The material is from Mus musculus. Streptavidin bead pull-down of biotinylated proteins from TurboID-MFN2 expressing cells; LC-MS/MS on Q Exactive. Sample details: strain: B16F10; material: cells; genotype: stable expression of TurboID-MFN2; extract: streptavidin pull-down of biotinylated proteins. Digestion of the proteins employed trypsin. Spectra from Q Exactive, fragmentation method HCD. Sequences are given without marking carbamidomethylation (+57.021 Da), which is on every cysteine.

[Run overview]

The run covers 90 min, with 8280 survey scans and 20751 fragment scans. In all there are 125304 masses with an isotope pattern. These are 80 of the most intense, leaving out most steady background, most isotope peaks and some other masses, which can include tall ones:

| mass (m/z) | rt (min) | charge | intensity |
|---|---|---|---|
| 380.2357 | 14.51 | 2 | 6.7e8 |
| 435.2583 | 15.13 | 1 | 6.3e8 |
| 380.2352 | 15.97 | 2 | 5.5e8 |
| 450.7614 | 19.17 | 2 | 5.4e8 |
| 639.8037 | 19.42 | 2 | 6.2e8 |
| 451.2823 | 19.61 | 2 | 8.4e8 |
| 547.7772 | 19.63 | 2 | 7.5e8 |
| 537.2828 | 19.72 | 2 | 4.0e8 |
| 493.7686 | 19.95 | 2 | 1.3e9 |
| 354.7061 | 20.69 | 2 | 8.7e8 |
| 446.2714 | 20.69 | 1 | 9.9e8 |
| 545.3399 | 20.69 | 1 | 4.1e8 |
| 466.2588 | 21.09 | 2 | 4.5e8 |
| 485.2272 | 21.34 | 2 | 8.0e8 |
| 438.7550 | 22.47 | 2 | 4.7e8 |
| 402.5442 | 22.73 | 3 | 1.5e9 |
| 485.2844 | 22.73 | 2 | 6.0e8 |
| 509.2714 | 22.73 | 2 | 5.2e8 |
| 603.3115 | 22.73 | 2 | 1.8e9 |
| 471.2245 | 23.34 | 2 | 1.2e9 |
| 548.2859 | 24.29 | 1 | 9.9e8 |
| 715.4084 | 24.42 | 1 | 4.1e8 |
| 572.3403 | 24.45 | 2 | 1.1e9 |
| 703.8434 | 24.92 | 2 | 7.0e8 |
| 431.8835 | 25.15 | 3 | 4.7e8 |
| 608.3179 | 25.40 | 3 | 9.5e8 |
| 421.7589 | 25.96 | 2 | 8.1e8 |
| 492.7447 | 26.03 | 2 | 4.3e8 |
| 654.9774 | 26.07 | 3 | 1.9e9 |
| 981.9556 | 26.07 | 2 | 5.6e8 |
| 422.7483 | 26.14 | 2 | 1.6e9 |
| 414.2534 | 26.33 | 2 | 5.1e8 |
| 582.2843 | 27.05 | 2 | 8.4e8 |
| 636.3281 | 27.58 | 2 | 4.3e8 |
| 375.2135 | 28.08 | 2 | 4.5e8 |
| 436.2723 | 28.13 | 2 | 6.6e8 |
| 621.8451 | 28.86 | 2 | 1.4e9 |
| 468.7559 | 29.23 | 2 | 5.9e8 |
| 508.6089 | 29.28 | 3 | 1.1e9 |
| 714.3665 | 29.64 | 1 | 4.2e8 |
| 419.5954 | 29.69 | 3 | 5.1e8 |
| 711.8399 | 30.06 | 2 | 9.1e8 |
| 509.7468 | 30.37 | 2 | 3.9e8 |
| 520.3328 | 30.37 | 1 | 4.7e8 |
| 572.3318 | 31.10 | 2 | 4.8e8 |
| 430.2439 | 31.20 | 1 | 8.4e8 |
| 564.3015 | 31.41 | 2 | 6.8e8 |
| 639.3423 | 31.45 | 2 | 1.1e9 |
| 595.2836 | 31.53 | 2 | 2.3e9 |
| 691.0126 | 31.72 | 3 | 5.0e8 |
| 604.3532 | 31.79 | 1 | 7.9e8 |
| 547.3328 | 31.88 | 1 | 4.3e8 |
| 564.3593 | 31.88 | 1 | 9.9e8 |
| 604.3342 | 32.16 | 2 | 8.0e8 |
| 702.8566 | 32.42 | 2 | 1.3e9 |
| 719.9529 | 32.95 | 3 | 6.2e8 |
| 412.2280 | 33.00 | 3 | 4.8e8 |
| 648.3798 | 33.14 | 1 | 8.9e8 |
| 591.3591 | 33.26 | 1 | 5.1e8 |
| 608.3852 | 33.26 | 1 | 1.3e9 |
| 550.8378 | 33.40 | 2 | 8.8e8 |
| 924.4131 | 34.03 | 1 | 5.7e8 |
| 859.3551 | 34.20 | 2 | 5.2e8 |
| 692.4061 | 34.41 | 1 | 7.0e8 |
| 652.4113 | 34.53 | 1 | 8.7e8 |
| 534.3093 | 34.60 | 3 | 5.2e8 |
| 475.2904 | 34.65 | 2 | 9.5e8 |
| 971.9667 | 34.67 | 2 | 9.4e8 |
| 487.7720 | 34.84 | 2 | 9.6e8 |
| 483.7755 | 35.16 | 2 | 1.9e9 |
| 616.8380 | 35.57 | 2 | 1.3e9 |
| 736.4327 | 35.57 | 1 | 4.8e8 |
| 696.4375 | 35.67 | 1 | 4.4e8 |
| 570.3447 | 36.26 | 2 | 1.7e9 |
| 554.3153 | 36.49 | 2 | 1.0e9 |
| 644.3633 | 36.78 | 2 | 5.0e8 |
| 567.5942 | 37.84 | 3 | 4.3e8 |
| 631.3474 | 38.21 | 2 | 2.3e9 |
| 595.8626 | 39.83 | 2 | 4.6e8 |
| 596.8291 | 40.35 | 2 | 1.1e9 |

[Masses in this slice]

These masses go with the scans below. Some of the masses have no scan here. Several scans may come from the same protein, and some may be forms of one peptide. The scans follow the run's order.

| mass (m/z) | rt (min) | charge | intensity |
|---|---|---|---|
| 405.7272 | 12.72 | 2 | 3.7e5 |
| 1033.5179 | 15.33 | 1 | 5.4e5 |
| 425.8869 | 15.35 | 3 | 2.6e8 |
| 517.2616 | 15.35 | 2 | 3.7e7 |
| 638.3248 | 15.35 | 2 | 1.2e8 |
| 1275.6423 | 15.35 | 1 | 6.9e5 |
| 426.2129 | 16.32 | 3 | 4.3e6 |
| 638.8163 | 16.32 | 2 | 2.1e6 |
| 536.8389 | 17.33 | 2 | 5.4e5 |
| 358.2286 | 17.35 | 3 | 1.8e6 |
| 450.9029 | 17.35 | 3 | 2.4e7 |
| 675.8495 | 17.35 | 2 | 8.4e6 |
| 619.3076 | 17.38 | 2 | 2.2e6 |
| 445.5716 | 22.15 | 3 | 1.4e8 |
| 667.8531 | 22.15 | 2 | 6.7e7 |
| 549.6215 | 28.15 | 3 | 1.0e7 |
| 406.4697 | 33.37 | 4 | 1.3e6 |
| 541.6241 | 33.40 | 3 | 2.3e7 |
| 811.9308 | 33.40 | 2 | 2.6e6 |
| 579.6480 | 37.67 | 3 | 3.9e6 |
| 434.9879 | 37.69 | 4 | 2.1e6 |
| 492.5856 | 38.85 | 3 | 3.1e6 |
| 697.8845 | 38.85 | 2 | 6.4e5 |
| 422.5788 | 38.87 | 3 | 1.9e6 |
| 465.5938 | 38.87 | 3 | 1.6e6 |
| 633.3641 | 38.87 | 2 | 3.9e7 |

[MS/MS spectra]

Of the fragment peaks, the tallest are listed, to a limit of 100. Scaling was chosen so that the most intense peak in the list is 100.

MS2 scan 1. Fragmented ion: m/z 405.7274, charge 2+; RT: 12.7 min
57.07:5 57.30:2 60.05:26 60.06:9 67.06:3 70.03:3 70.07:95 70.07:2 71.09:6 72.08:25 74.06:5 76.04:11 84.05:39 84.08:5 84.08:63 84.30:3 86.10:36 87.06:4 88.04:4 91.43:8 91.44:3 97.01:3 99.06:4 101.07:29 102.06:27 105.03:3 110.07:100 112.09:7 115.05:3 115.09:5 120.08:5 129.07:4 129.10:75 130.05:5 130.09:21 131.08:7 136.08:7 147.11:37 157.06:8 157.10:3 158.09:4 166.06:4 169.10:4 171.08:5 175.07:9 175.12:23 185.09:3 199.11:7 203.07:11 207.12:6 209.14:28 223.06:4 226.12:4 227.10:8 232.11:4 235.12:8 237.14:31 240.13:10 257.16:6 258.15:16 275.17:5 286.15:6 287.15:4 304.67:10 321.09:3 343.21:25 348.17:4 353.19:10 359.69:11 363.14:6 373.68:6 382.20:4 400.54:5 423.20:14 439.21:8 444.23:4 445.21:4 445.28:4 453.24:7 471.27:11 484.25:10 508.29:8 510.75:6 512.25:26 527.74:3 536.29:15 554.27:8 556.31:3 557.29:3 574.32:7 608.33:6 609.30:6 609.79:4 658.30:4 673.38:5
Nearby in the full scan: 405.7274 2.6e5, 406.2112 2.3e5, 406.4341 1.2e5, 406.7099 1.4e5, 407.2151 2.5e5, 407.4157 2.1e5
Peak labels: 147.11 is y1 +K, 275.17 is y2 +Q, 445.28 is y4 +GI, 574.32 is y5 +E, 673.38 is y6 +V, 237.14 is b2 +HV, 423.20 is b4 +EG, 536.29 is b5 +I, 129.10 is y1-H2O, 130.09 is y1-NH3, 257.16 is y2-H2O, 258.15 is y2-NH3, 556.31 is y5-H2O, 557.29 is y5-NH3, 348.17 is b3-H2O, 209.14 is a2, 508.29 is a5, 72.08 is Imm-V, 84.05 is Imm-E-H2O, 84.08 is Imm-K-NH3, 86.10 is Imm-L/I, 101.07 is Imm-Q, 102.06 is Imm-E, 110.07 is Imm-H
Suggested sequence: HVEGIQK
Confidence: 99%
Protein: Kinectin (Ktn1, Q61595)

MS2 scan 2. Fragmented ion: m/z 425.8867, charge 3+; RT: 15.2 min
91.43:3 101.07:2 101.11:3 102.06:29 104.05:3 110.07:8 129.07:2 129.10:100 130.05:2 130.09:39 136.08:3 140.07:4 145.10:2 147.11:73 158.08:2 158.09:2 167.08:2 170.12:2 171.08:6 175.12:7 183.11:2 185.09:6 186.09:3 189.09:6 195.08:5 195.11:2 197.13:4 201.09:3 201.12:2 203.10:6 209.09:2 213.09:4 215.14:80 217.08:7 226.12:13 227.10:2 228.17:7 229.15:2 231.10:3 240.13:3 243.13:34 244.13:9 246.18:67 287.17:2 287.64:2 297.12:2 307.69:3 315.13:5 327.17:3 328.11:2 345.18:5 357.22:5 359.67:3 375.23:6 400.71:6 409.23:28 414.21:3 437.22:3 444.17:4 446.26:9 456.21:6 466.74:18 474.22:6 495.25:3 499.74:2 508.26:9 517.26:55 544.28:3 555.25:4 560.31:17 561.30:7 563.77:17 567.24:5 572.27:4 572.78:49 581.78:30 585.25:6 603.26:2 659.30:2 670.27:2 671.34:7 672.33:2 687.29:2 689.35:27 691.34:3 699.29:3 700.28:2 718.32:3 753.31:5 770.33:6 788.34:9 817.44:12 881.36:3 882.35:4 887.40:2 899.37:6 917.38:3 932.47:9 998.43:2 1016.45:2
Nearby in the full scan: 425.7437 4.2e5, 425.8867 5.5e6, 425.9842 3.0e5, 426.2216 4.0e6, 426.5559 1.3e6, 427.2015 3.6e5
Peak labels: 147.11 is y1 +K, 246.18 is y2 +V, 375.23 is y3 +E, 446.26 is y4 +A, 560.31 is y5 +N, 689.35 is y6 +E, 345.18 is y6++, 817.44 is y7 +K, 409.23 is y7++, 932.47 is y8 +D, 466.74 is y8++, 517.26 is y9++ +T, 581.78 is y10++ +E, 243.13 is b2 +IE, 129.10 is y1-H2O, 130.09 is y1-NH3, 228.17 is y2-H2O, 229.15 is y2-NH3, 357.22 is y3-H2O, 671.34 is y6-H2O, 400.71 is y7-NH3++, 508.26 is y9-H2O++, 572.78 is y10-H2O++, 215.14 is a2, 158.09 is int(NA-CO), 186.09 is int(NA), 189.09 is int(TD-CO), 201.09 is int(AE), 203.10 is int(ET-CO), 213.09 is int(ET-H2O), 217.08 is int(TD), 231.10 is int(ET), 244.13 is int(DK), 297.12 is int(ENA-H2O), 315.13 is int(ENA), 444.17 is int(ENAE), 474.22 is int(ETDK), 101.11 is Imm-K, 102.06 is Imm-E
Suggested sequence: IETDKENAEVK
Confidence: 99%
Protein: Kinectin (Ktn1, Q61595)

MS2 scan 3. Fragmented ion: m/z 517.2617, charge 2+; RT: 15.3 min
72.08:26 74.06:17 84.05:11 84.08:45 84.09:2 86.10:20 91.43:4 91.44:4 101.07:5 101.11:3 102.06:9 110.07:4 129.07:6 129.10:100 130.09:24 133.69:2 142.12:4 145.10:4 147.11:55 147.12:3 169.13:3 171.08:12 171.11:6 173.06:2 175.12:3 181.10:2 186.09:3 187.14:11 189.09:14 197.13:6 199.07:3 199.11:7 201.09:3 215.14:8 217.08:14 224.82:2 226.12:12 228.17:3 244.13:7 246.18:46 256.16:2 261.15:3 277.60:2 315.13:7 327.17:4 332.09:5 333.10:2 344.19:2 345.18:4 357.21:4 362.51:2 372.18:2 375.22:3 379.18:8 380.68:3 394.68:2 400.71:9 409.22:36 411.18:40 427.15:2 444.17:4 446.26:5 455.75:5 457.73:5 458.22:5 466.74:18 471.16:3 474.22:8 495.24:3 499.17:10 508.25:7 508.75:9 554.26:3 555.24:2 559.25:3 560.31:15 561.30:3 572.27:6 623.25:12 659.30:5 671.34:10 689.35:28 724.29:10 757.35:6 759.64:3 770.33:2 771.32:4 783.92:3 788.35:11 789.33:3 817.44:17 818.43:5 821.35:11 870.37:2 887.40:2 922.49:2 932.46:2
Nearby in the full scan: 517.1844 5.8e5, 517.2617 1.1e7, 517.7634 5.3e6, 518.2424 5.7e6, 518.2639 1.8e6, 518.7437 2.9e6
Compared with scan 2, the neutral mass is about 242.13 Da lighter. The two peak together, so the shorter may have broken off the longer in the ion source. Shared peaks include that scan's y2, y3, y4, y5, y6, y7, y7++ and y8++.
Peak labels: 147.11 is y1 +K, 246.18 is y2 +V, 375.22 is y3 +E, 446.26 is y4 +A, 560.31 is y5 +N, 689.35 is y6 +E, 817.44 is y7 +K, 409.22 is y7++, 466.74 is y8++ +D, 217.08 is b2 +TD, 345.18 is b3 +K, 474.22 is b4 +E, 659.30 is b6 +NA, 788.35 is b7 +E, 394.68 is b7++, 887.40 is b8 +V, 129.10 is y1-H2O, 130.09 is y1-NH3, 228.17 is y2-H2O, 357.21 is y3-H2O, 671.34 is y6-H2O, 400.71 is y7-NH3++, 457.73 is y8-H2O++, 458.22 is y8-NH3++, 199.07 is b2-H2O, 327.17 is b3-H2O, 770.33 is b7-H2O, 771.32 is b7-NH3, 74.06 is a1, 189.09 is a2, 508.75 is precursor-NH3++, 186.09 is int(NA), 201.09 is int(AE), 244.13 is int(DK), 315.13 is int(ENA), 444.17 is int(ENAE), 72.08 is Imm-V, 84.05 is Imm-E-H2O, 84.08 is Imm-K-NH3, 101.11 is Imm-K, 102.06 is Imm-E
Suggested sequence: TDKENAEVK
Confidence: 99%
Protein: Kinectin (Ktn1, Q61595)

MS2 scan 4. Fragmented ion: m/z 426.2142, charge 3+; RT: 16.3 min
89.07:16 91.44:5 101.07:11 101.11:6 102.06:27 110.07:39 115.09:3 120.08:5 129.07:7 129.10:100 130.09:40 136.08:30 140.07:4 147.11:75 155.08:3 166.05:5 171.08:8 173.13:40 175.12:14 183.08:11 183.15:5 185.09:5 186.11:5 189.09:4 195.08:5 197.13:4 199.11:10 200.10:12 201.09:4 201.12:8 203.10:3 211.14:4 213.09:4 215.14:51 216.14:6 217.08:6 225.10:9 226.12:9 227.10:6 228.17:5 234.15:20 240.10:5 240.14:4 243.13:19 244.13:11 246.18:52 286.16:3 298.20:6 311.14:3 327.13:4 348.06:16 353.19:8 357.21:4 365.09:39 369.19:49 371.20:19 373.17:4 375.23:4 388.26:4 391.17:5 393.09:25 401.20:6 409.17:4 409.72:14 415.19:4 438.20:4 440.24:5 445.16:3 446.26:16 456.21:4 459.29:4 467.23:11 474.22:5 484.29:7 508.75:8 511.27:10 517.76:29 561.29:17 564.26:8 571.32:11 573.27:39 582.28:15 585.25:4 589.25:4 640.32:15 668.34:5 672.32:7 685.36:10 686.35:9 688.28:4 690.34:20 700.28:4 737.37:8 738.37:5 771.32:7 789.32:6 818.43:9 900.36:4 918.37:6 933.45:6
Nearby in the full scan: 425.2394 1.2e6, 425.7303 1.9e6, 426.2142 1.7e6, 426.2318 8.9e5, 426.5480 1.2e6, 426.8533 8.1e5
Compared with scan 2, this peptide measures about 0.98 Da heavier. Recurring here: scan 2's b2, y1, y2, y3 and y4. Moved by the same mass, divided by the ion's charge: that scan's y5 to 561.29, y6 to 690.34, y7 to 818.43, y7++ to 409.72, y8 to 933.45.
Peak labels: 147.11 is y1 +K, 246.18 is y2 +V, 375.23 is y3 +E, 446.26 is y4 +A, 561.29 is y5 +N[Deamidated], 690.34 is y6 +E, 818.43 is y7 +K, 409.72 is y7++, 933.45 is y8 +D, 467.23 is y8++, 517.76 is y9++ +T, 582.28 is y10++ +E, 243.13 is b2 +IE, 129.10 is y1-H2O, 130.09 is y1-NH3, 228.17 is y2-H2O, 357.21 is y3-H2O, 672.32 is y6-H2O, 401.20 is y7-NH3++, 508.75 is y9-H2O++, 573.27 is y10-H2O++, 215.14 is a2, 373.17 is int(DKE), 445.16 is int(EN[Deamidated]AE), 474.22 is int(ETDK), 101.11 is Imm-K, 102.06 is Imm-E
Suggested sequence: IETDKEN[Deamidated]AEVK
Confidence: 99%
Protein: Kinectin (Ktn1, Q61595)

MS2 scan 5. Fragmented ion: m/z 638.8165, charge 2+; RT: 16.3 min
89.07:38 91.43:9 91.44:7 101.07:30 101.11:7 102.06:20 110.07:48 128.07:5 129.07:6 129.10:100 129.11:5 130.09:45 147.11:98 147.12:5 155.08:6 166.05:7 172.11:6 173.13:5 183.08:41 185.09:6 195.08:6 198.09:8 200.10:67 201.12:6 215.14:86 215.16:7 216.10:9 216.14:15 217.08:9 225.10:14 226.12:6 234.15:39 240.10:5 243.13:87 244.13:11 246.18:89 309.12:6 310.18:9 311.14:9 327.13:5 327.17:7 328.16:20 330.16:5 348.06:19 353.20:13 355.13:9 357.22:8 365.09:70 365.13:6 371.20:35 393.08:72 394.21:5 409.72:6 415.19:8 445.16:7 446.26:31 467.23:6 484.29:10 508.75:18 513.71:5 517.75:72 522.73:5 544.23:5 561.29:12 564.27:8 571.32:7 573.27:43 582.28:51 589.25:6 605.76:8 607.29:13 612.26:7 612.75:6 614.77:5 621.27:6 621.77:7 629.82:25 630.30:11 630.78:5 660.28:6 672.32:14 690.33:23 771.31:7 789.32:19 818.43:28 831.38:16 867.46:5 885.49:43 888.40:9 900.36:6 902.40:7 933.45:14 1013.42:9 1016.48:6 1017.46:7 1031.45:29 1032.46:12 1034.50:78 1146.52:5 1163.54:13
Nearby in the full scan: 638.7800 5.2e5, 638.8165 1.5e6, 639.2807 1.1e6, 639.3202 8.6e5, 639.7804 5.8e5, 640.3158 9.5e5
Same neutral mass as scan 4, at another charge and at about the same time. Shared peaks include that scan's y5, y6, y7, y7++, y8, y8++, y9++ and y10++.
Peak labels: 147.11 is y1 +K, 246.18 is y2 +V, 446.26 is y4 +AE, 561.29 is y5 +N[Deamidated], 690.33 is y6 +E, 818.43 is y7 +K, 409.72 is y7++, 933.45 is y8 +D, 467.23 is y8++, 1034.50 is y9 +T, 517.75 is y9++, 1163.54 is y10 +E, 582.28 is y10++, 243.13 is b2 +IE, 831.38 is b7, 1031.45 is b9 +AE, 129.10 is y1-H2O, 130.09 is y1-NH3, 357.22 is y3-H2O, 672.32 is y6-H2O, 508.75 is y9-H2O++, 1146.52 is y10-NH3, 573.27 is y10-H2O++, 215.14 is a2, 629.82 is precursor-H2O++, 630.30 is precursor-NH3++, 216.14 is int(DK-CO), 217.08 is int(TD), 244.13 is int(DK), 101.11 is Imm-K, 102.06 is Imm-E
Suggested sequence: IETDKEN[Deamidated]AEVK
Confidence: 99%
Protein: Kinectin (Ktn1, Q61595)

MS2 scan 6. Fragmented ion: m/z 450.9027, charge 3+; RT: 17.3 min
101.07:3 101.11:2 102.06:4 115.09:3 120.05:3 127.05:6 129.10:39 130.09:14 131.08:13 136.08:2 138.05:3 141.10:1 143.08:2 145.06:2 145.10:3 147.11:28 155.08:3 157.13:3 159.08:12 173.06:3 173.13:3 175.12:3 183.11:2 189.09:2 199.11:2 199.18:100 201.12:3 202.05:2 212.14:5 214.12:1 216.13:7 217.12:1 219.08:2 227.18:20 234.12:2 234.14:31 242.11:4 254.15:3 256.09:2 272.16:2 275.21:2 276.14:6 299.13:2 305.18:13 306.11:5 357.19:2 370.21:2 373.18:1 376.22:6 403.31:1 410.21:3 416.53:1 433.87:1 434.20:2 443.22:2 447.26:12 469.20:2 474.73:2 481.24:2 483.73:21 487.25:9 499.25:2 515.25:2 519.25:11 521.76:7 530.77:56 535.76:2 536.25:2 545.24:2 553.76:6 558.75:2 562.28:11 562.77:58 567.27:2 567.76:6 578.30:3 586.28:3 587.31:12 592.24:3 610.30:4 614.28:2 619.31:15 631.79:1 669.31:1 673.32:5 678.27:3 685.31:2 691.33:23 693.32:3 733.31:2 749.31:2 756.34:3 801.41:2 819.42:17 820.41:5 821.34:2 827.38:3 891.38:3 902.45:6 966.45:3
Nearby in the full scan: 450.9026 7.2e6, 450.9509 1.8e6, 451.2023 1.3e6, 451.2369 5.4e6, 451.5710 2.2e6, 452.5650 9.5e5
Peak labels: 147.11 is y1 +K, 234.14 is y2 +S, 305.18 is y3 +A, 376.22 is y4 +A, 447.26 is y5 +A, 562.28 is y6 +D, 691.33 is y7 +E, 819.42 is y8 +K, 410.21 is y8++, 966.45 is y9 +M[Oxidation], 483.73 is y9++, 519.25 is y10++ +A, 562.77 is y11++ +S, 619.31 is y12++ +L, 227.18 is b2 +LL, 129.10 is y1-H2O, 130.09 is y1-NH3, 216.13 is y2-H2O, 217.12 is y2-NH3, 673.32 is y7-H2O, 801.41 is y8-H2O, 902.45 is y9-CH4SO, 474.73 is y9-H2O++, 487.25 is y10-CH4SO++, 530.77 is y11-CH4SO++, 553.76 is y11-H2O++, 587.31 is y12-CH4SO++, 610.30 is y12-H2O++, 515.25 is b10-NH3++, 199.18 is a2, 115.09 is int(AA-CO), 131.08 is int(SA-CO), 143.08 is int(AA), 159.08 is int(SA), 173.13 is int(LS-CO), 183.11 is int(LS-H2O), 201.12 is int(LS), 214.12 is int(AAA), 219.08 is int(AM[Oxidation]), 254.15 is int(LSA-H2O), 272.16 is int(LSA), 276.14 is int(M[Oxidation]K), 306.11 is int(SAM[Oxidation]), 434.20 is int(SAM[Oxidation]K), 101.11 is Imm-K, 102.06 is Imm-E
Suggested sequence: LLSAM[Oxidation]KEDAAASK
Confidence: 99%
Protein: Kinectin (Ktn1, Q61595)

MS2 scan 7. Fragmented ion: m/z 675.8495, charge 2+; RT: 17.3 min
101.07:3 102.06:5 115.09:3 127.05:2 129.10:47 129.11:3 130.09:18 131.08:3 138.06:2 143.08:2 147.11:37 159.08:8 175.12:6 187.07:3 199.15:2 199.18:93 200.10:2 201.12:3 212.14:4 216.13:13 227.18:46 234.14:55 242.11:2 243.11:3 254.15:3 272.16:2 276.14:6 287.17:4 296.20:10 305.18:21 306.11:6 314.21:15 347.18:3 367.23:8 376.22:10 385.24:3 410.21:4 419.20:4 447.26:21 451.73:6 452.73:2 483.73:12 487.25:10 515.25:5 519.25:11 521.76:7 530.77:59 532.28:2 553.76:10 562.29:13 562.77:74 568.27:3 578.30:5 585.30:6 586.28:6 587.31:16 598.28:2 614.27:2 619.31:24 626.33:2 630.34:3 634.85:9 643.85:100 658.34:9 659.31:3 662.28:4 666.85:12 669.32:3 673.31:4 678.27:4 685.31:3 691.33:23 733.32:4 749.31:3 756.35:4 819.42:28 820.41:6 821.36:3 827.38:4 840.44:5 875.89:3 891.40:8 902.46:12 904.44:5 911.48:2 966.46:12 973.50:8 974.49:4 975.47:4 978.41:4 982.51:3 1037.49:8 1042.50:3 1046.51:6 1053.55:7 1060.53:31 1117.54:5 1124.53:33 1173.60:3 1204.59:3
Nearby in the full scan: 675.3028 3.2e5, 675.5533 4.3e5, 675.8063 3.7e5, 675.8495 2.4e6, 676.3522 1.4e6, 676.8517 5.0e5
The same neutral mass as scan 6, in a different charge state and at about the same time. Shared peaks include scan 6's y7, y8, y8++, y9, y9++, y10++, y11++ and y12++.
Peak labels: 147.11 is y1 +K, 234.14 is y2 +S, 305.18 is y3 +A, 376.22 is y4 +A, 447.26 is y5 +A, 562.29 is y6 +D, 691.33 is y7 +E, 819.42 is y8 +K, 410.21 is y8++, 966.46 is y9 +M[Oxidation], 483.73 is y9++, 1037.49 is y10 +A, 519.25 is y10++, 1124.53 is y11 +S, 562.77 is y11++, 619.31 is y12++ +L, 227.18 is b2 +LL, 314.21 is b3 +S, 385.24 is b4 +A, 532.28 is b5 +M[Oxidation], 904.44 is b8 +KED, 452.73 is b8++, 975.47 is b9 +A, 1046.51 is b10 +A, 1204.59 is b12 +AS, 129.10 is y1-H2O, 130.09 is y1-NH3, 216.13 is y2-H2O, 287.17 is y3-H2O, 673.31 is y7-H2O, 902.46 is y9-CH4SO, 451.73 is y9-CH4SO++, 973.50 is y10-CH4SO, 487.25 is y10-CH4SO++, 1060.53 is y11-CH4SO, 530.77 is y11-CH4SO++, 553.76 is y11-H2O++, 587.31 is y12-CH4SO++, 296.20 is b3-H2O, 367.23 is b4-H2O, 911.48 is b9-CH4SO, 982.51 is b10-CH4SO, 515.25 is b10-NH3++, 1053.55 is b11-CH4SO, 199.18 is a2, 643.85 is precursor-CH4SO++, 666.85 is precursor-H2O++, 115.09 is int(AA-CO), 131.08 is int(SA-CO), 143.08 is int(AA), 159.08 is int(SA), 187.07 is int(DA), 201.12 is int(LS), 254.15 is int(LSA-H2O), 272.16 is int(LSA), 276.14 is int(M[Oxidation]K), 306.11 is int(SAM[Oxidation]), 347.18 is int(AM[Oxidation]K), 419.20 is int(LSAM[Oxidation]), 102.06 is Imm-E
Suggested sequence: LLSAM[Oxidation]KEDAAASK
Confidence: 99%
Protein: Kinectin (Ktn1, Q61595)

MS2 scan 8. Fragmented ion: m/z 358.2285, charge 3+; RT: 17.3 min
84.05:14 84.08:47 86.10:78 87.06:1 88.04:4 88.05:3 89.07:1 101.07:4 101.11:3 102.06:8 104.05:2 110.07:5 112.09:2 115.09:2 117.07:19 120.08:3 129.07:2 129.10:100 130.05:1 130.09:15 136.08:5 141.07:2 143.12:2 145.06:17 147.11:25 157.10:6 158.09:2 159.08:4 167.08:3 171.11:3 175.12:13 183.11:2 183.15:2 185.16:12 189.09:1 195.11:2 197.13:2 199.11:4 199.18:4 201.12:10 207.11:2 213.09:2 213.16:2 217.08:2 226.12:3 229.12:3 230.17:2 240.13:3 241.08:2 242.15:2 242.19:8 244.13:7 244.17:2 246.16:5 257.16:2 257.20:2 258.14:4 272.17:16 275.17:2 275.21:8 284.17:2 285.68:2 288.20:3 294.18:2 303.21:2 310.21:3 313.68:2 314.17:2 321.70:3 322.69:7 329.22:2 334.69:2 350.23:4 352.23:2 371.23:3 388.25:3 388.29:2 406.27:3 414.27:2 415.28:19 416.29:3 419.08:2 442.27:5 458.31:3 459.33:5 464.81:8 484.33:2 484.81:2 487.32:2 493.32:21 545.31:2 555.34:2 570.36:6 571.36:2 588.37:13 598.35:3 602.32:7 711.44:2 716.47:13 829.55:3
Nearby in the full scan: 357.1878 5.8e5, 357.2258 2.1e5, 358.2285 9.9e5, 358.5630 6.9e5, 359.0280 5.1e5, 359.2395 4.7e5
Peak labels: 147.11 is y1 +K, 275.21 is y2 +K, 388.29 is y3 +L, 459.33 is y4 +A, 230.17 is y4++, 588.37 is y5 +E, 716.47 is y6 +K, 829.55 is y7 +I, 415.28 is y7++, 464.81 is y8++ +V, 310.21 is y8+++, 493.32 is y9++ +G, 329.22 is y9+++, 145.06 is b2 +SG, 244.13 is b3 +V, 129.10 is y1-H2O, 130.09 is y1-NH3, 257.20 is y2-H2O, 570.36 is y5-H2O, 285.68 is y5-H2O++, 350.23 is y6-NH3++, 406.27 is y7-H2O++, 484.81 is y9-NH3++, 226.12 is b3-H2O, 334.69 is b7-NH3++, 117.07 is a2, 352.23 is precursor-H2O+++, 157.10 is int(GV), 185.16 is int(VI-CO), 213.16 is int(VI), 240.13 is int(KE-H2O), 242.19 is int(IK), 258.14 is int(KE), 314.17 is int(EAL), 371.23 is int(IKE), 442.27 is int(IKEA), 84.05 is Imm-E-H2O, 84.08 is Imm-K-NH3, 86.10 is Imm-L/I, 101.11 is Imm-K, 102.06 is Imm-E
Suggested sequence: SGVIKEALKK
Confidence: 99%
Protein: Kinectin (Ktn1, Q61595)

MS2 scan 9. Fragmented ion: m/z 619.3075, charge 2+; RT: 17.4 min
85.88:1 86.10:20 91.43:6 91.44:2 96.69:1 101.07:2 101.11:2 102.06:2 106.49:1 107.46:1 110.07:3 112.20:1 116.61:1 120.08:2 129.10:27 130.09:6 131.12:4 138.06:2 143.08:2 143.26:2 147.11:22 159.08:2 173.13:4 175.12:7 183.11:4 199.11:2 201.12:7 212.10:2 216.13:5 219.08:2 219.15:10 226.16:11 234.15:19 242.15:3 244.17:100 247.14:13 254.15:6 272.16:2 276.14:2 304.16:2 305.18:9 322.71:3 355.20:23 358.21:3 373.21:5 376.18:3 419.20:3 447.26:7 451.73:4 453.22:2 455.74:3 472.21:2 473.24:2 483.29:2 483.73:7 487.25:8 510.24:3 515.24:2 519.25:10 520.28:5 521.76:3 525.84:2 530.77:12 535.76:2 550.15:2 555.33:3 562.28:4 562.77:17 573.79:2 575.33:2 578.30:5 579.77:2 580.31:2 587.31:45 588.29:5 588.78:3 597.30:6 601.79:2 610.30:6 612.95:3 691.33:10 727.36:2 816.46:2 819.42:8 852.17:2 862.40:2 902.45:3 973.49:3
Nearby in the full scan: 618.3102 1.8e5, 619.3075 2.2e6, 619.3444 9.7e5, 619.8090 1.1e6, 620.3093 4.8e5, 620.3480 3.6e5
Against scan 7, this peptide measures about 113.08 Da lighter. The two peak together, so the shorter may have broken off the longer in the ion source. Recurring here: that scan's y3, y5, y6, y7, y8, y9++, y10++ and y11++. Shifted by that mass: scan 7's b3 to 201.12 (b2 here), b4 to 272.16 (b3 here), b5 to 419.20 (b4 here), b9 to 862.40 (b8 here).
Peak labels: 147.11 is y1 +K, 234.15 is y2 +S, 305.18 is y3 +A, 447.26 is y5 +AA, 562.28 is y6 +D, 691.33 is y7 +E, 819.42 is y8 +K, 483.73 is y9++ +M[Oxidation], 519.25 is y10++ +A, 562.77 is y11++ +S, 201.12 is b2 +LS, 272.16 is b3 +A, 419.20 is b4 +M[Oxidation], 862.40 is b8, 129.10 is y1-H2O, 130.09 is y1-NH3, 216.13 is y2-H2O, 358.21 is y4-H2O, 451.73 is y9-CH4SO++, 487.25 is y10-CH4SO++, 510.24 is y10-H2O++, 530.77 is y11-CH4SO++, 183.11 is b2-H2O, 254.15 is b3-H2O, 355.20 is b4-CH4SO, 727.36 is b7-CH4SO, 173.13 is a2, 244.17 is a3, 587.31 is precursor-CH4SO++, 610.30 is precursor-H2O++, 143.08 is int(AA), 159.08 is int(SA), 219.08 is int(AM[Oxidation]), 276.14 is int(M[Oxidation]K), 86.10 is Imm-L/I, 101.11 is Imm-K, 102.06 is Imm-E
Suggested sequence: LSAM[Oxidation]KEDAAASK
Confidence: 99%
Protein: Kinectin (Ktn1, Q61595)

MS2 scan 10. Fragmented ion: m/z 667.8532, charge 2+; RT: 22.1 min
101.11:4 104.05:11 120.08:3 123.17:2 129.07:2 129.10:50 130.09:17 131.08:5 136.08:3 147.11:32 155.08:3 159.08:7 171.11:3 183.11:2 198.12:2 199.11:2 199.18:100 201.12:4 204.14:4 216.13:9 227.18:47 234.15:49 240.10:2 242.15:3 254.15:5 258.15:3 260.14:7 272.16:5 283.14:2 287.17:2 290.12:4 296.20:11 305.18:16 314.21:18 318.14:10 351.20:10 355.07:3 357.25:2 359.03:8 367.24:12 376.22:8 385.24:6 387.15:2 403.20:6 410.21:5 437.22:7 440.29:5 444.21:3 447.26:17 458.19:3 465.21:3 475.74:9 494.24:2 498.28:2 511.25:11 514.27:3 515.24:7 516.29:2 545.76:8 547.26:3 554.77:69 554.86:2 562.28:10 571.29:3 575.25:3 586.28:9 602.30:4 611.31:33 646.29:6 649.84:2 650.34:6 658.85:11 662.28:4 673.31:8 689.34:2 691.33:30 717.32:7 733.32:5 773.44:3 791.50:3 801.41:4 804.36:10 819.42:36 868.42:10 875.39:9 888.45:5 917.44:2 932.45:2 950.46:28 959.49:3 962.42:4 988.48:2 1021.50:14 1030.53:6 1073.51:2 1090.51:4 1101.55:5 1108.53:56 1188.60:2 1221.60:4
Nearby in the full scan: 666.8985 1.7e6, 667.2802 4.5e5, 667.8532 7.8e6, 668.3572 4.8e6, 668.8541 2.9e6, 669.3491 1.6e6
Compared with scan 7, the neutral mass is about 15.99 Da lighter. Shared peaks include that scan's y2, y3, y4, y5, y6, y7, y8 and y8++. Shifted by that mass: scan 7's b5 to 516.29, b8 to 888.45, b9 to 959.49, b10 to 1030.53, b12 to 1188.60.
Peak labels: 147.11 is y1 +K, 234.15 is y2 +S, 305.18 is y3 +A, 376.22 is y4 +A, 447.26 is y5 +A, 562.28 is y6 +D, 691.33 is y7 +E, 819.42 is y8 +K, 410.21 is y8++, 950.46 is y9 +M, 475.74 is y9++, 1021.50 is y10 +A, 511.25 is y10++, 1108.53 is y11 +S, 554.77 is y11++, 611.31 is y12++ +L, 227.18 is b2 +LL, 314.21 is b3 +S, 385.24 is b4 +A, 516.29 is b5 +M, 888.45 is b8 +KED, 959.49 is b9 +A, 1030.53 is b10 +A, 1188.60 is b12 +AS, 129.10 is y1-H2O, 130.09 is y1-NH3, 216.13 is y2-H2O, 287.17 is y3-H2O, 673.31 is y7-H2O, 801.41 is y8-H2O, 932.45 is y9-H2O, 1090.51 is y11-H2O, 545.76 is y11-H2O++, 602.30 is y12-H2O++, 296.20 is b3-H2O, 367.24 is b4-H2O, 498.28 is b5-H2O, 586.28 is b12-NH3++, 199.18 is a2, 357.25 is a4, 658.85 is precursor-H2O++, 131.08 is int(SA-CO), 159.08 is int(SA), 183.11 is int(LS-H2O), 201.12 is int(LS), 254.15 is int(LSA-H2O), 258.15 is int(KE), 260.14 is int(MK), 272.16 is int(LSA), 290.12 is int(SAM), 387.15 is int(EDAA), 403.20 is int(LSAM), 444.21 is int(KEDA), 101.11 is Imm-K, 104.05 is Imm-M
Suggested sequence: LLSAMKEDAAASK
Confidence: 99%
Protein: Kinectin (Ktn1, Q61595)

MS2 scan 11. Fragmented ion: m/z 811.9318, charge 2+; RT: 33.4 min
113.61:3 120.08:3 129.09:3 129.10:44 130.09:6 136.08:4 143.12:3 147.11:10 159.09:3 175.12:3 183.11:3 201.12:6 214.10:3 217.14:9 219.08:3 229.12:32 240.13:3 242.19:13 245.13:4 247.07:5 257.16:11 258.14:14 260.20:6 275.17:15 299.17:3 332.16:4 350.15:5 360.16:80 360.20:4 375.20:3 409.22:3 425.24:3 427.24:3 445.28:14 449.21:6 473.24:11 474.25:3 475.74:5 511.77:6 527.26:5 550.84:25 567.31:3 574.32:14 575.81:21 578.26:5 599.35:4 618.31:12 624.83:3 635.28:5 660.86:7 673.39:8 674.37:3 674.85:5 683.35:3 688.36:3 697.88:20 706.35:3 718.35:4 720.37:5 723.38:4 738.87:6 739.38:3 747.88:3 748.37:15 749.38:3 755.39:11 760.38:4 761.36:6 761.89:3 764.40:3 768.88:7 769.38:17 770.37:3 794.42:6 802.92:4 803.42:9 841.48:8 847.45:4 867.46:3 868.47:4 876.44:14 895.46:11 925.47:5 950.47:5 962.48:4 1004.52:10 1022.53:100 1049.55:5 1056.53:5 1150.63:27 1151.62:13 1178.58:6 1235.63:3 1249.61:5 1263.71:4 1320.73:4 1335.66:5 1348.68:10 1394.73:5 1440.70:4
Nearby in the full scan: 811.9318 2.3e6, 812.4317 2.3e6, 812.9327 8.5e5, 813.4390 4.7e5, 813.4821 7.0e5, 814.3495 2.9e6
Against scan 1, the neutral mass is about 812.41 Da heavier. Shared peaks include scan 1's y1, y2, y4, y5 and y6. Shifted by that mass: that scan's b2 to 1049.55 (b9 here), b4 to 1235.63 (b11 here), b5 to 1348.68 (b12 here).
Peak labels: 147.11 is y1 +K, 275.17 is y2 +Q, 445.28 is y4 +GI, 574.32 is y5 +E, 673.39 is y6 +V, 925.47 is y8 +DH, 1022.53 is y9 +P, 511.77 is y9++, 1150.63 is y10 +K, 575.81 is y10++, 1263.71 is y11 +I, 1394.73 is y12 +M, 697.88 is y12++, 755.39 is y13++ +D, 229.12 is b2 +ID, 360.16 is b3 +M, 473.24 is b4 +I, 950.47 is b8, 475.74 is b8++, 1049.55 is b9 +V, 1178.58 is b10 +E, 1235.63 is b11 +G, 618.31 is b11++, 1348.68 is b12 +I, 674.85 is b12++, 738.87 is b13++ +Q, 129.10 is y1-H2O, 130.09 is y1-NH3, 257.16 is y2-H2O, 258.14 is y2-NH3, 1004.52 is y9-H2O, 567.31 is y10-NH3++, 201.12 is a2, 332.16 is a3, 802.92 is precursor-H2O++, 803.42 is precursor-NH3++, 217.14 is int(MI-CO), 219.08 is int(DM-CO), 242.19 is int(IK), 245.13 is int(MI), 247.07 is int(DM), 299.17 is int(GIQ), 350.15 is int(PDH), 449.21 is int(PDHV), 578.26 is int(PDHVE), 635.28 is int(PDHVEG)
Suggested sequence: IDMIKPDHVEGIQK
Confidence: 99%
Protein: Kinectin (Ktn1, Q61595)

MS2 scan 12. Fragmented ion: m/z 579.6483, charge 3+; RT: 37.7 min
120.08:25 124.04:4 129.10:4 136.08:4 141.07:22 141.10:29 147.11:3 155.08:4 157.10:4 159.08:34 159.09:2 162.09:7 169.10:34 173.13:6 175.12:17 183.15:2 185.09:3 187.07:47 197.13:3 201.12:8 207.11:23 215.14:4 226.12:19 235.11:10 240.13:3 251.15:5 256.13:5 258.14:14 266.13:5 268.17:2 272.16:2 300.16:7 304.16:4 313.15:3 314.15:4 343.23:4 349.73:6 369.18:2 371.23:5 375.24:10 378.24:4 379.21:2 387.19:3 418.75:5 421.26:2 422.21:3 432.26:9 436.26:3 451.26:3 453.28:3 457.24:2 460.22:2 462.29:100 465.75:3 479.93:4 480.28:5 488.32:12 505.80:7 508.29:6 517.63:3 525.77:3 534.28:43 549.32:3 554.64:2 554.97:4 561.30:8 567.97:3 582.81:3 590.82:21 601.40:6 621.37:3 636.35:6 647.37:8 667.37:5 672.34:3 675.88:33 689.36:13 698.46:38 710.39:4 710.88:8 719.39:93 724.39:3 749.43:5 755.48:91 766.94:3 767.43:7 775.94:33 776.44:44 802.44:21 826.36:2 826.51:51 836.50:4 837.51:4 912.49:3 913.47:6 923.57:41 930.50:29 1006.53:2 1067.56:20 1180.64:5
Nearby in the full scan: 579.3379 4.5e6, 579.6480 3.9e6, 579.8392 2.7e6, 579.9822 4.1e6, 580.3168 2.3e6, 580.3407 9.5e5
Peak labels: 175.12 is y1 +R, 304.16 is y2 +E, 432.26 is y3 +K, 561.30 is y4 +E, 689.36 is y5 +Q, 802.44 is y6 +L, 930.50 is y7 +Q, 465.75 is y7++, 1067.56 is y8 +H, 534.28 is y8++, 1180.64 is y9 +L, 590.82 is y9++, 647.37 is y10++ +L, 675.88 is y11++ +G, 719.39 is y12++ +S, 479.93 is y12+++, 775.94 is y13++ +L, 187.07 is b2 +GE, 300.16 is b3 +L, 387.19 is b4 +S, 672.34 is y5-NH3, 912.49 is y7-H2O, 913.47 is y7-NH3, 457.24 is y7-NH3++, 525.77 is y8-NH3++, 667.37 is y11-NH3++, 710.39 is y12-H2O++, 710.88 is y12-NH3++, 766.94 is y13-H2O++, 767.43 is y13-NH3++, 369.18 is b4-H2O, 159.08 is a2, 272.16 is a3, 240.13 is int(LSG-H2O), 258.14 is int(LSG), 371.23 is int(LSGL), 379.21 is int(LHQ), 421.26 is int(GLLH), 776.44 is y13++ M+1
Suggested sequence: GELSGLLHQLQEKER
Confidence: 99%
Protein: Kinectin (Ktn1, Q61595)
Another precursor seems to contribute: FSPAGPILSIR (2+), giving 235.11 is b2, 375.24 is y3, 460.22 is b5, 488.32 is y4, 601.40 is y5, 698.46 is y6, 755.48 is y7, 826.51 is y8, 923.57 is y9

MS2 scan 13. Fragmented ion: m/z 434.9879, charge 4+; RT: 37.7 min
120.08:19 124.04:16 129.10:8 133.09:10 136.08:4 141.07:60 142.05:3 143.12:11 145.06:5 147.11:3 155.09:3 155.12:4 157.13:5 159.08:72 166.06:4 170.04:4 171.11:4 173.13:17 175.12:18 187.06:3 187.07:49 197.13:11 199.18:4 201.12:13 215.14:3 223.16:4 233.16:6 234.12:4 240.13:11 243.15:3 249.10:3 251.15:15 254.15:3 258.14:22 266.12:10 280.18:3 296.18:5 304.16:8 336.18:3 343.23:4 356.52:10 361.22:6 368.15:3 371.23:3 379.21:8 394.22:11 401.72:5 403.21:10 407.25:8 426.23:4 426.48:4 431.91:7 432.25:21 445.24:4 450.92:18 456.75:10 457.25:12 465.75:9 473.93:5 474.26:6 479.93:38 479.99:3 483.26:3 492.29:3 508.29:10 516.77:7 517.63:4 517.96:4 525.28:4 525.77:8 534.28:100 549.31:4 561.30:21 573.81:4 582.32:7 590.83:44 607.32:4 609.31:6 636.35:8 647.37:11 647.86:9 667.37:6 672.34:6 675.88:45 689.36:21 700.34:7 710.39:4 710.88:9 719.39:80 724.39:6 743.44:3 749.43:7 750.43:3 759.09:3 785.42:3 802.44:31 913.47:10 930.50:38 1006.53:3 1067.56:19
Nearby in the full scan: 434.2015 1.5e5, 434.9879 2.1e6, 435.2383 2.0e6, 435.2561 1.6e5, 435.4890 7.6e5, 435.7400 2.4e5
Same neutral mass as scan 12, at another charge and at about the same time. The peaks in common include scan 12's y7++, y8, y8++, y9++, y10++, y11++, y12++ and y12+++.
Peak labels: 175.12 is y1 +R, 304.16 is y2 +E, 432.25 is y3 +K, 561.30 is y4 +E, 689.36 is y5 +Q, 802.44 is y6 +L, 401.72 is y6++, 930.50 is y7 +Q, 465.75 is y7++, 1067.56 is y8 +H, 534.28 is y8++, 356.52 is y8+++, 590.83 is y9++ +L, 394.22 is y9+++, 647.37 is y10++ +L, 431.91 is y10+++, 675.88 is y11++ +G, 450.92 is y11+++, 719.39 is y12++ +S, 479.93 is y12+++, 517.63 is y13+++ +L, 187.07 is b2 +GE, 672.34 is y5-NH3, 336.18 is y5-H2O++, 785.42 is y6-NH3, 913.47 is y7-NH3, 456.75 is y7-H2O++, 457.25 is y7-NH3++, 525.28 is y8-H2O++, 525.77 is y8-NH3++, 582.32 is y9-NH3++, 667.37 is y11-NH3++, 710.39 is y12-H2O++, 710.88 is y12-NH3++, 159.08 is a2, 143.12 is int(GL-CO), 145.06 is int(SG), 171.11 is int(GL), 173.13 is int(LS-CO), 201.12 is int(LS), 223.16 is int(LH-CO), 240.13 is int(EK-H2O), 251.15 is int(LH), 258.14 is int(EK), 266.12 is int(HQ), 371.23 is int(LSGL), 379.21 is int(LHQ), 492.29 is int(LLHQ), 517.96 is y13+++ M+1
Suggested sequence: GELSGLLHQLQEKER
Confidence: 99%
Protein: Kinectin (Ktn1, Q61595)

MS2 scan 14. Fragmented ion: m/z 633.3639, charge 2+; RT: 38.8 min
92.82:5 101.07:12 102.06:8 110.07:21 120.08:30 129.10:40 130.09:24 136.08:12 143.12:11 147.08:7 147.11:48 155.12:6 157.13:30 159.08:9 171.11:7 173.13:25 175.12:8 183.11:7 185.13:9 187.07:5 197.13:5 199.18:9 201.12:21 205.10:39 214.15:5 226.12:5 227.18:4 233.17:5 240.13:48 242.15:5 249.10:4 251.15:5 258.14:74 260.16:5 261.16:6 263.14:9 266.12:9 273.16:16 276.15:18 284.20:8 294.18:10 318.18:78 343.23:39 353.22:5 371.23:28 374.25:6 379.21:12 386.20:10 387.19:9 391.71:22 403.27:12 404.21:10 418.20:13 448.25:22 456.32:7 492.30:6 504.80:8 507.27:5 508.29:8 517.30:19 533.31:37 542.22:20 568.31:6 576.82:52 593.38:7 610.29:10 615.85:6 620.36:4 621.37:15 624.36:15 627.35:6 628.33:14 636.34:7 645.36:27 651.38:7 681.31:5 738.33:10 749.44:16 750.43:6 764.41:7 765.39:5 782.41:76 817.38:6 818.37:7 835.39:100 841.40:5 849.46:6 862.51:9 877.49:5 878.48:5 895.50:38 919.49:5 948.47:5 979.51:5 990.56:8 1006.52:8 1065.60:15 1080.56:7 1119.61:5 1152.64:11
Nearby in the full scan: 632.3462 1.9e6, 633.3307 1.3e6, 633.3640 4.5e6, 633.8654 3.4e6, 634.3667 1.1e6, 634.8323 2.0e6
Peak labels: 147.11 is y1 +K, 276.15 is y2 +E, 404.21 is y3 +Q, 517.30 is y4 +L, 645.36 is y5 +Q, 782.41 is y6 +H, 391.71 is y6++, 895.50 is y7 +L, 448.25 is y7++, 504.80 is y8++ +L, 1065.60 is y9 +G, 533.31 is y9++, 1152.64 is y10 +S, 576.82 is y10++, 201.12 is b2 +LS, 258.14 is b3 +G, 371.23 is b4 +L, 621.37 is b6 +LH, 749.44 is b7 +Q, 862.51 is b8 +L, 990.56 is b9 +Q, 1119.61 is b10 +E, 129.10 is y1-H2O, 130.09 is y1-NH3, 386.20 is y3-H2O, 387.19 is y3-NH3, 627.35 is y5-H2O, 628.33 is y5-NH3, 765.39 is y6-NH3, 877.49 is y7-H2O, 878.48 is y7-NH3, 183.11 is b2-H2O, 240.13 is b3-H2O, 353.22 is b4-H2O, 173.13 is a2, 343.23 is a4, 593.38 is a6, 624.36 is precursor-H2O++, 143.12 is int(GL-CO), 171.11 is int(GL), 199.18 is int(LL-CO), 214.15 is int(QL-CO), 227.18 is int(LL), 242.15 is int(QL), 251.15 is int(LH), 266.12 is int(HQ), 284.20 is int(GLL), 379.21 is int(LHQ), 492.30 is int(LLHQ), 507.27 is int(HQLQ), 101.07 is Imm-Q, 102.06 is Imm-E, 110.07 is Imm-H
Suggested sequence: LSGLLHQLQEK
Confidence: 99%
Protein: Kinectin (Ktn1, Q61595)

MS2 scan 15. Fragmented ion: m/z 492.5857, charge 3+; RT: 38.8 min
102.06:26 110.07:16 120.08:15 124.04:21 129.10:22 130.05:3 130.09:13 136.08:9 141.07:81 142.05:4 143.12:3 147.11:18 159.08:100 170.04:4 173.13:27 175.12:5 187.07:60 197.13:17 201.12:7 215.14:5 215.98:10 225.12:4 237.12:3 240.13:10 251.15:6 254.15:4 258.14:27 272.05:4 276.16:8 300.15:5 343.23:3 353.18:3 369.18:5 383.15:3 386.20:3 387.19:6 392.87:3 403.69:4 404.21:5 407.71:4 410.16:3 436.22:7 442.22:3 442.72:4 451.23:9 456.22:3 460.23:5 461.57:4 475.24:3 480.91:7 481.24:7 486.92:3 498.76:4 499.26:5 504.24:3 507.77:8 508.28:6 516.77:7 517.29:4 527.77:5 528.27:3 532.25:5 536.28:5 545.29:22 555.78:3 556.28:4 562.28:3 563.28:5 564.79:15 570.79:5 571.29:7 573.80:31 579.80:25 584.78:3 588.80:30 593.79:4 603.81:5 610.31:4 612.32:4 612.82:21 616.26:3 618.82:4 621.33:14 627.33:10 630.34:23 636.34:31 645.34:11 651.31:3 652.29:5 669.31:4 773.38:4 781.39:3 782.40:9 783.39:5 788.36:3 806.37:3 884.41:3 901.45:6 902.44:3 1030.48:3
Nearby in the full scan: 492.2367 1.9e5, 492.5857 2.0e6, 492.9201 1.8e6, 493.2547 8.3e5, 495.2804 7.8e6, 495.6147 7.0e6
Peak labels: none
Suggested sequence: none found

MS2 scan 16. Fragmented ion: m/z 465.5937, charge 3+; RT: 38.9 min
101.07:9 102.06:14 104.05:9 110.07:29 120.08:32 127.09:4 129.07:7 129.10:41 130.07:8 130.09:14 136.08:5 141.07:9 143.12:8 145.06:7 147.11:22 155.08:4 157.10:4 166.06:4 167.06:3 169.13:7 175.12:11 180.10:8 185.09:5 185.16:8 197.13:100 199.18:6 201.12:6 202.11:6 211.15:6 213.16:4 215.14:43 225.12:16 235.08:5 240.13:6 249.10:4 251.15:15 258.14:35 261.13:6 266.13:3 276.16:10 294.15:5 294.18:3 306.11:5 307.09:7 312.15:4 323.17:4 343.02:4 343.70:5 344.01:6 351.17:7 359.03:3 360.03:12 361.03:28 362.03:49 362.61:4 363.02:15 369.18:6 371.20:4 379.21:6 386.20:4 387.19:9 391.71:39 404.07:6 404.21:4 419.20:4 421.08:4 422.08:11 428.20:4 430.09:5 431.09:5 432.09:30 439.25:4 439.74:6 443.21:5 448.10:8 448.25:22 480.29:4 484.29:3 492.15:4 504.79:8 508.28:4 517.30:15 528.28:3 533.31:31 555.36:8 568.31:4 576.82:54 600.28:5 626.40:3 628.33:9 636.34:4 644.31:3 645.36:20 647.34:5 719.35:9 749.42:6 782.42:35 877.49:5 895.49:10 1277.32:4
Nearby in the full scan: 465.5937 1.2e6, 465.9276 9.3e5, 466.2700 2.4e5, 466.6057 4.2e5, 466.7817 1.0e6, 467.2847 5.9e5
Relative to scan 14, the neutral mass is about 129.05 Da heavier. The two peak together, so the shorter may have broken off the longer in the ion source. Shared peaks include scan 14's y4, y5, y6, y6++, y7++, y8++, y9++ and y10++. Moved by the same mass: that scan's b3 to 387.19 (b4 here).
Peak labels: 147.11 is y1 +K, 276.16 is y2 +E, 404.21 is y3 +Q, 517.30 is y4 +L, 645.36 is y5 +Q, 782.42 is y6 +H, 391.71 is y6++, 448.25 is y7++ +L, 504.79 is y8++ +L, 533.31 is y9++ +G, 576.82 is y10++ +S, 387.19 is b4, 439.74 is b8++, 129.10 is y1-H2O, 130.09 is y1-NH3, 258.14 is y2-H2O, 130.07 is y2-NH3++, 386.20 is y3-H2O, 628.33 is y5-NH3, 877.49 is y7-H2O, 439.25 is y7-H2O++, 568.31 is y10-NH3++, 225.12 is b2-H2O, 312.15 is b3-H2O, 369.18 is b4-H2O, 102.06 is a1, 215.14 is a2, 145.06 is int(SG), 201.12 is int(LS), 251.15 is int(LH), 266.13 is int(HQ), 379.21 is int(LHQ), 101.07 is Imm-Q, 110.07 is Imm-H
Suggested sequence: ELSGLLHQLQEK
Confidence: 99%
Protein: Kinectin (Ktn1, Q61595)

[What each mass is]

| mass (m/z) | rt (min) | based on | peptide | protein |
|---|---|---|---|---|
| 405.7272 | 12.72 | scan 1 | HVEGIQK | Ktn1 |
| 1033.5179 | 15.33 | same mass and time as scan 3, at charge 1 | TDKENAEVK | Ktn1 |
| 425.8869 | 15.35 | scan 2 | IETDKENAEVK | Ktn1 |
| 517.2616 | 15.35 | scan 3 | TDKENAEVK | Ktn1 |
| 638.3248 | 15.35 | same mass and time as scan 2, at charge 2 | IETDKENAEVK | Ktn1 |
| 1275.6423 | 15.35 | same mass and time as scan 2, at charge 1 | IETDKENAEVK | Ktn1 |
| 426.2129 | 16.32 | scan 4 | IETDKEN[Deamidated]AEVK | Ktn1 |
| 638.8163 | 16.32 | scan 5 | IETDKEN[Deamidated]AEVK | Ktn1 |
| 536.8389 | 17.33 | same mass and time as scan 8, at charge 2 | SGVIKEALKK | Ktn1 |
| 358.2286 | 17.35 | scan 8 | SGVIKEALKK | Ktn1 |
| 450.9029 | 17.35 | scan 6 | LLSAM[Oxidation]KEDAAASK | Ktn1 |
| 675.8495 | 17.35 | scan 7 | LLSAM[Oxidation]KEDAAASK | Ktn1 |
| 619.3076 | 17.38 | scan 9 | LSAM[Oxidation]KEDAAASK | Ktn1 |
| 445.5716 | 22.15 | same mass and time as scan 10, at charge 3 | LLSAMKEDAAASK | Ktn1 |
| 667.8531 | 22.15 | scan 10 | LLSAMKEDAAASK | Ktn1 |
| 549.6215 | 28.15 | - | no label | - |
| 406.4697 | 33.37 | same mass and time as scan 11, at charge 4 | IDMIKPDHVEGIQK | Ktn1 |
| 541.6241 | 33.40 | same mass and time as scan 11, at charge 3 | IDMIKPDHVEGIQK | Ktn1 |
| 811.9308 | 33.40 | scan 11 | IDMIKPDHVEGIQK | Ktn1 |
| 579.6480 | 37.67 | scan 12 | GELSGLLHQLQEKER | Ktn1 |
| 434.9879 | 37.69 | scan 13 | GELSGLLHQLQEKER | Ktn1 |
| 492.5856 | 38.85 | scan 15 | no label | - |
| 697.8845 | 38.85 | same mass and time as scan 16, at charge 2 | ELSGLLHQLQEK | Ktn1 |
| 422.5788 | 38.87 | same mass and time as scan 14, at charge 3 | LSGLLHQLQEK | Ktn1 |
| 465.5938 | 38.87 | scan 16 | ELSGLLHQLQEK | Ktn1 |
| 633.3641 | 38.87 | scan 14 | LSGLLHQLQEK | Ktn1 |

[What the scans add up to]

- Scans 1, 2, 3, 4, 5, 6, 7, 8, 9, 10, 11, 12, 13, 14 and 16: 10 peptides of Kinectin (Ktn1, Q61595). These scans cover residues 255-268, 276-286, 315-324 and 328-355 of its 1327 residues.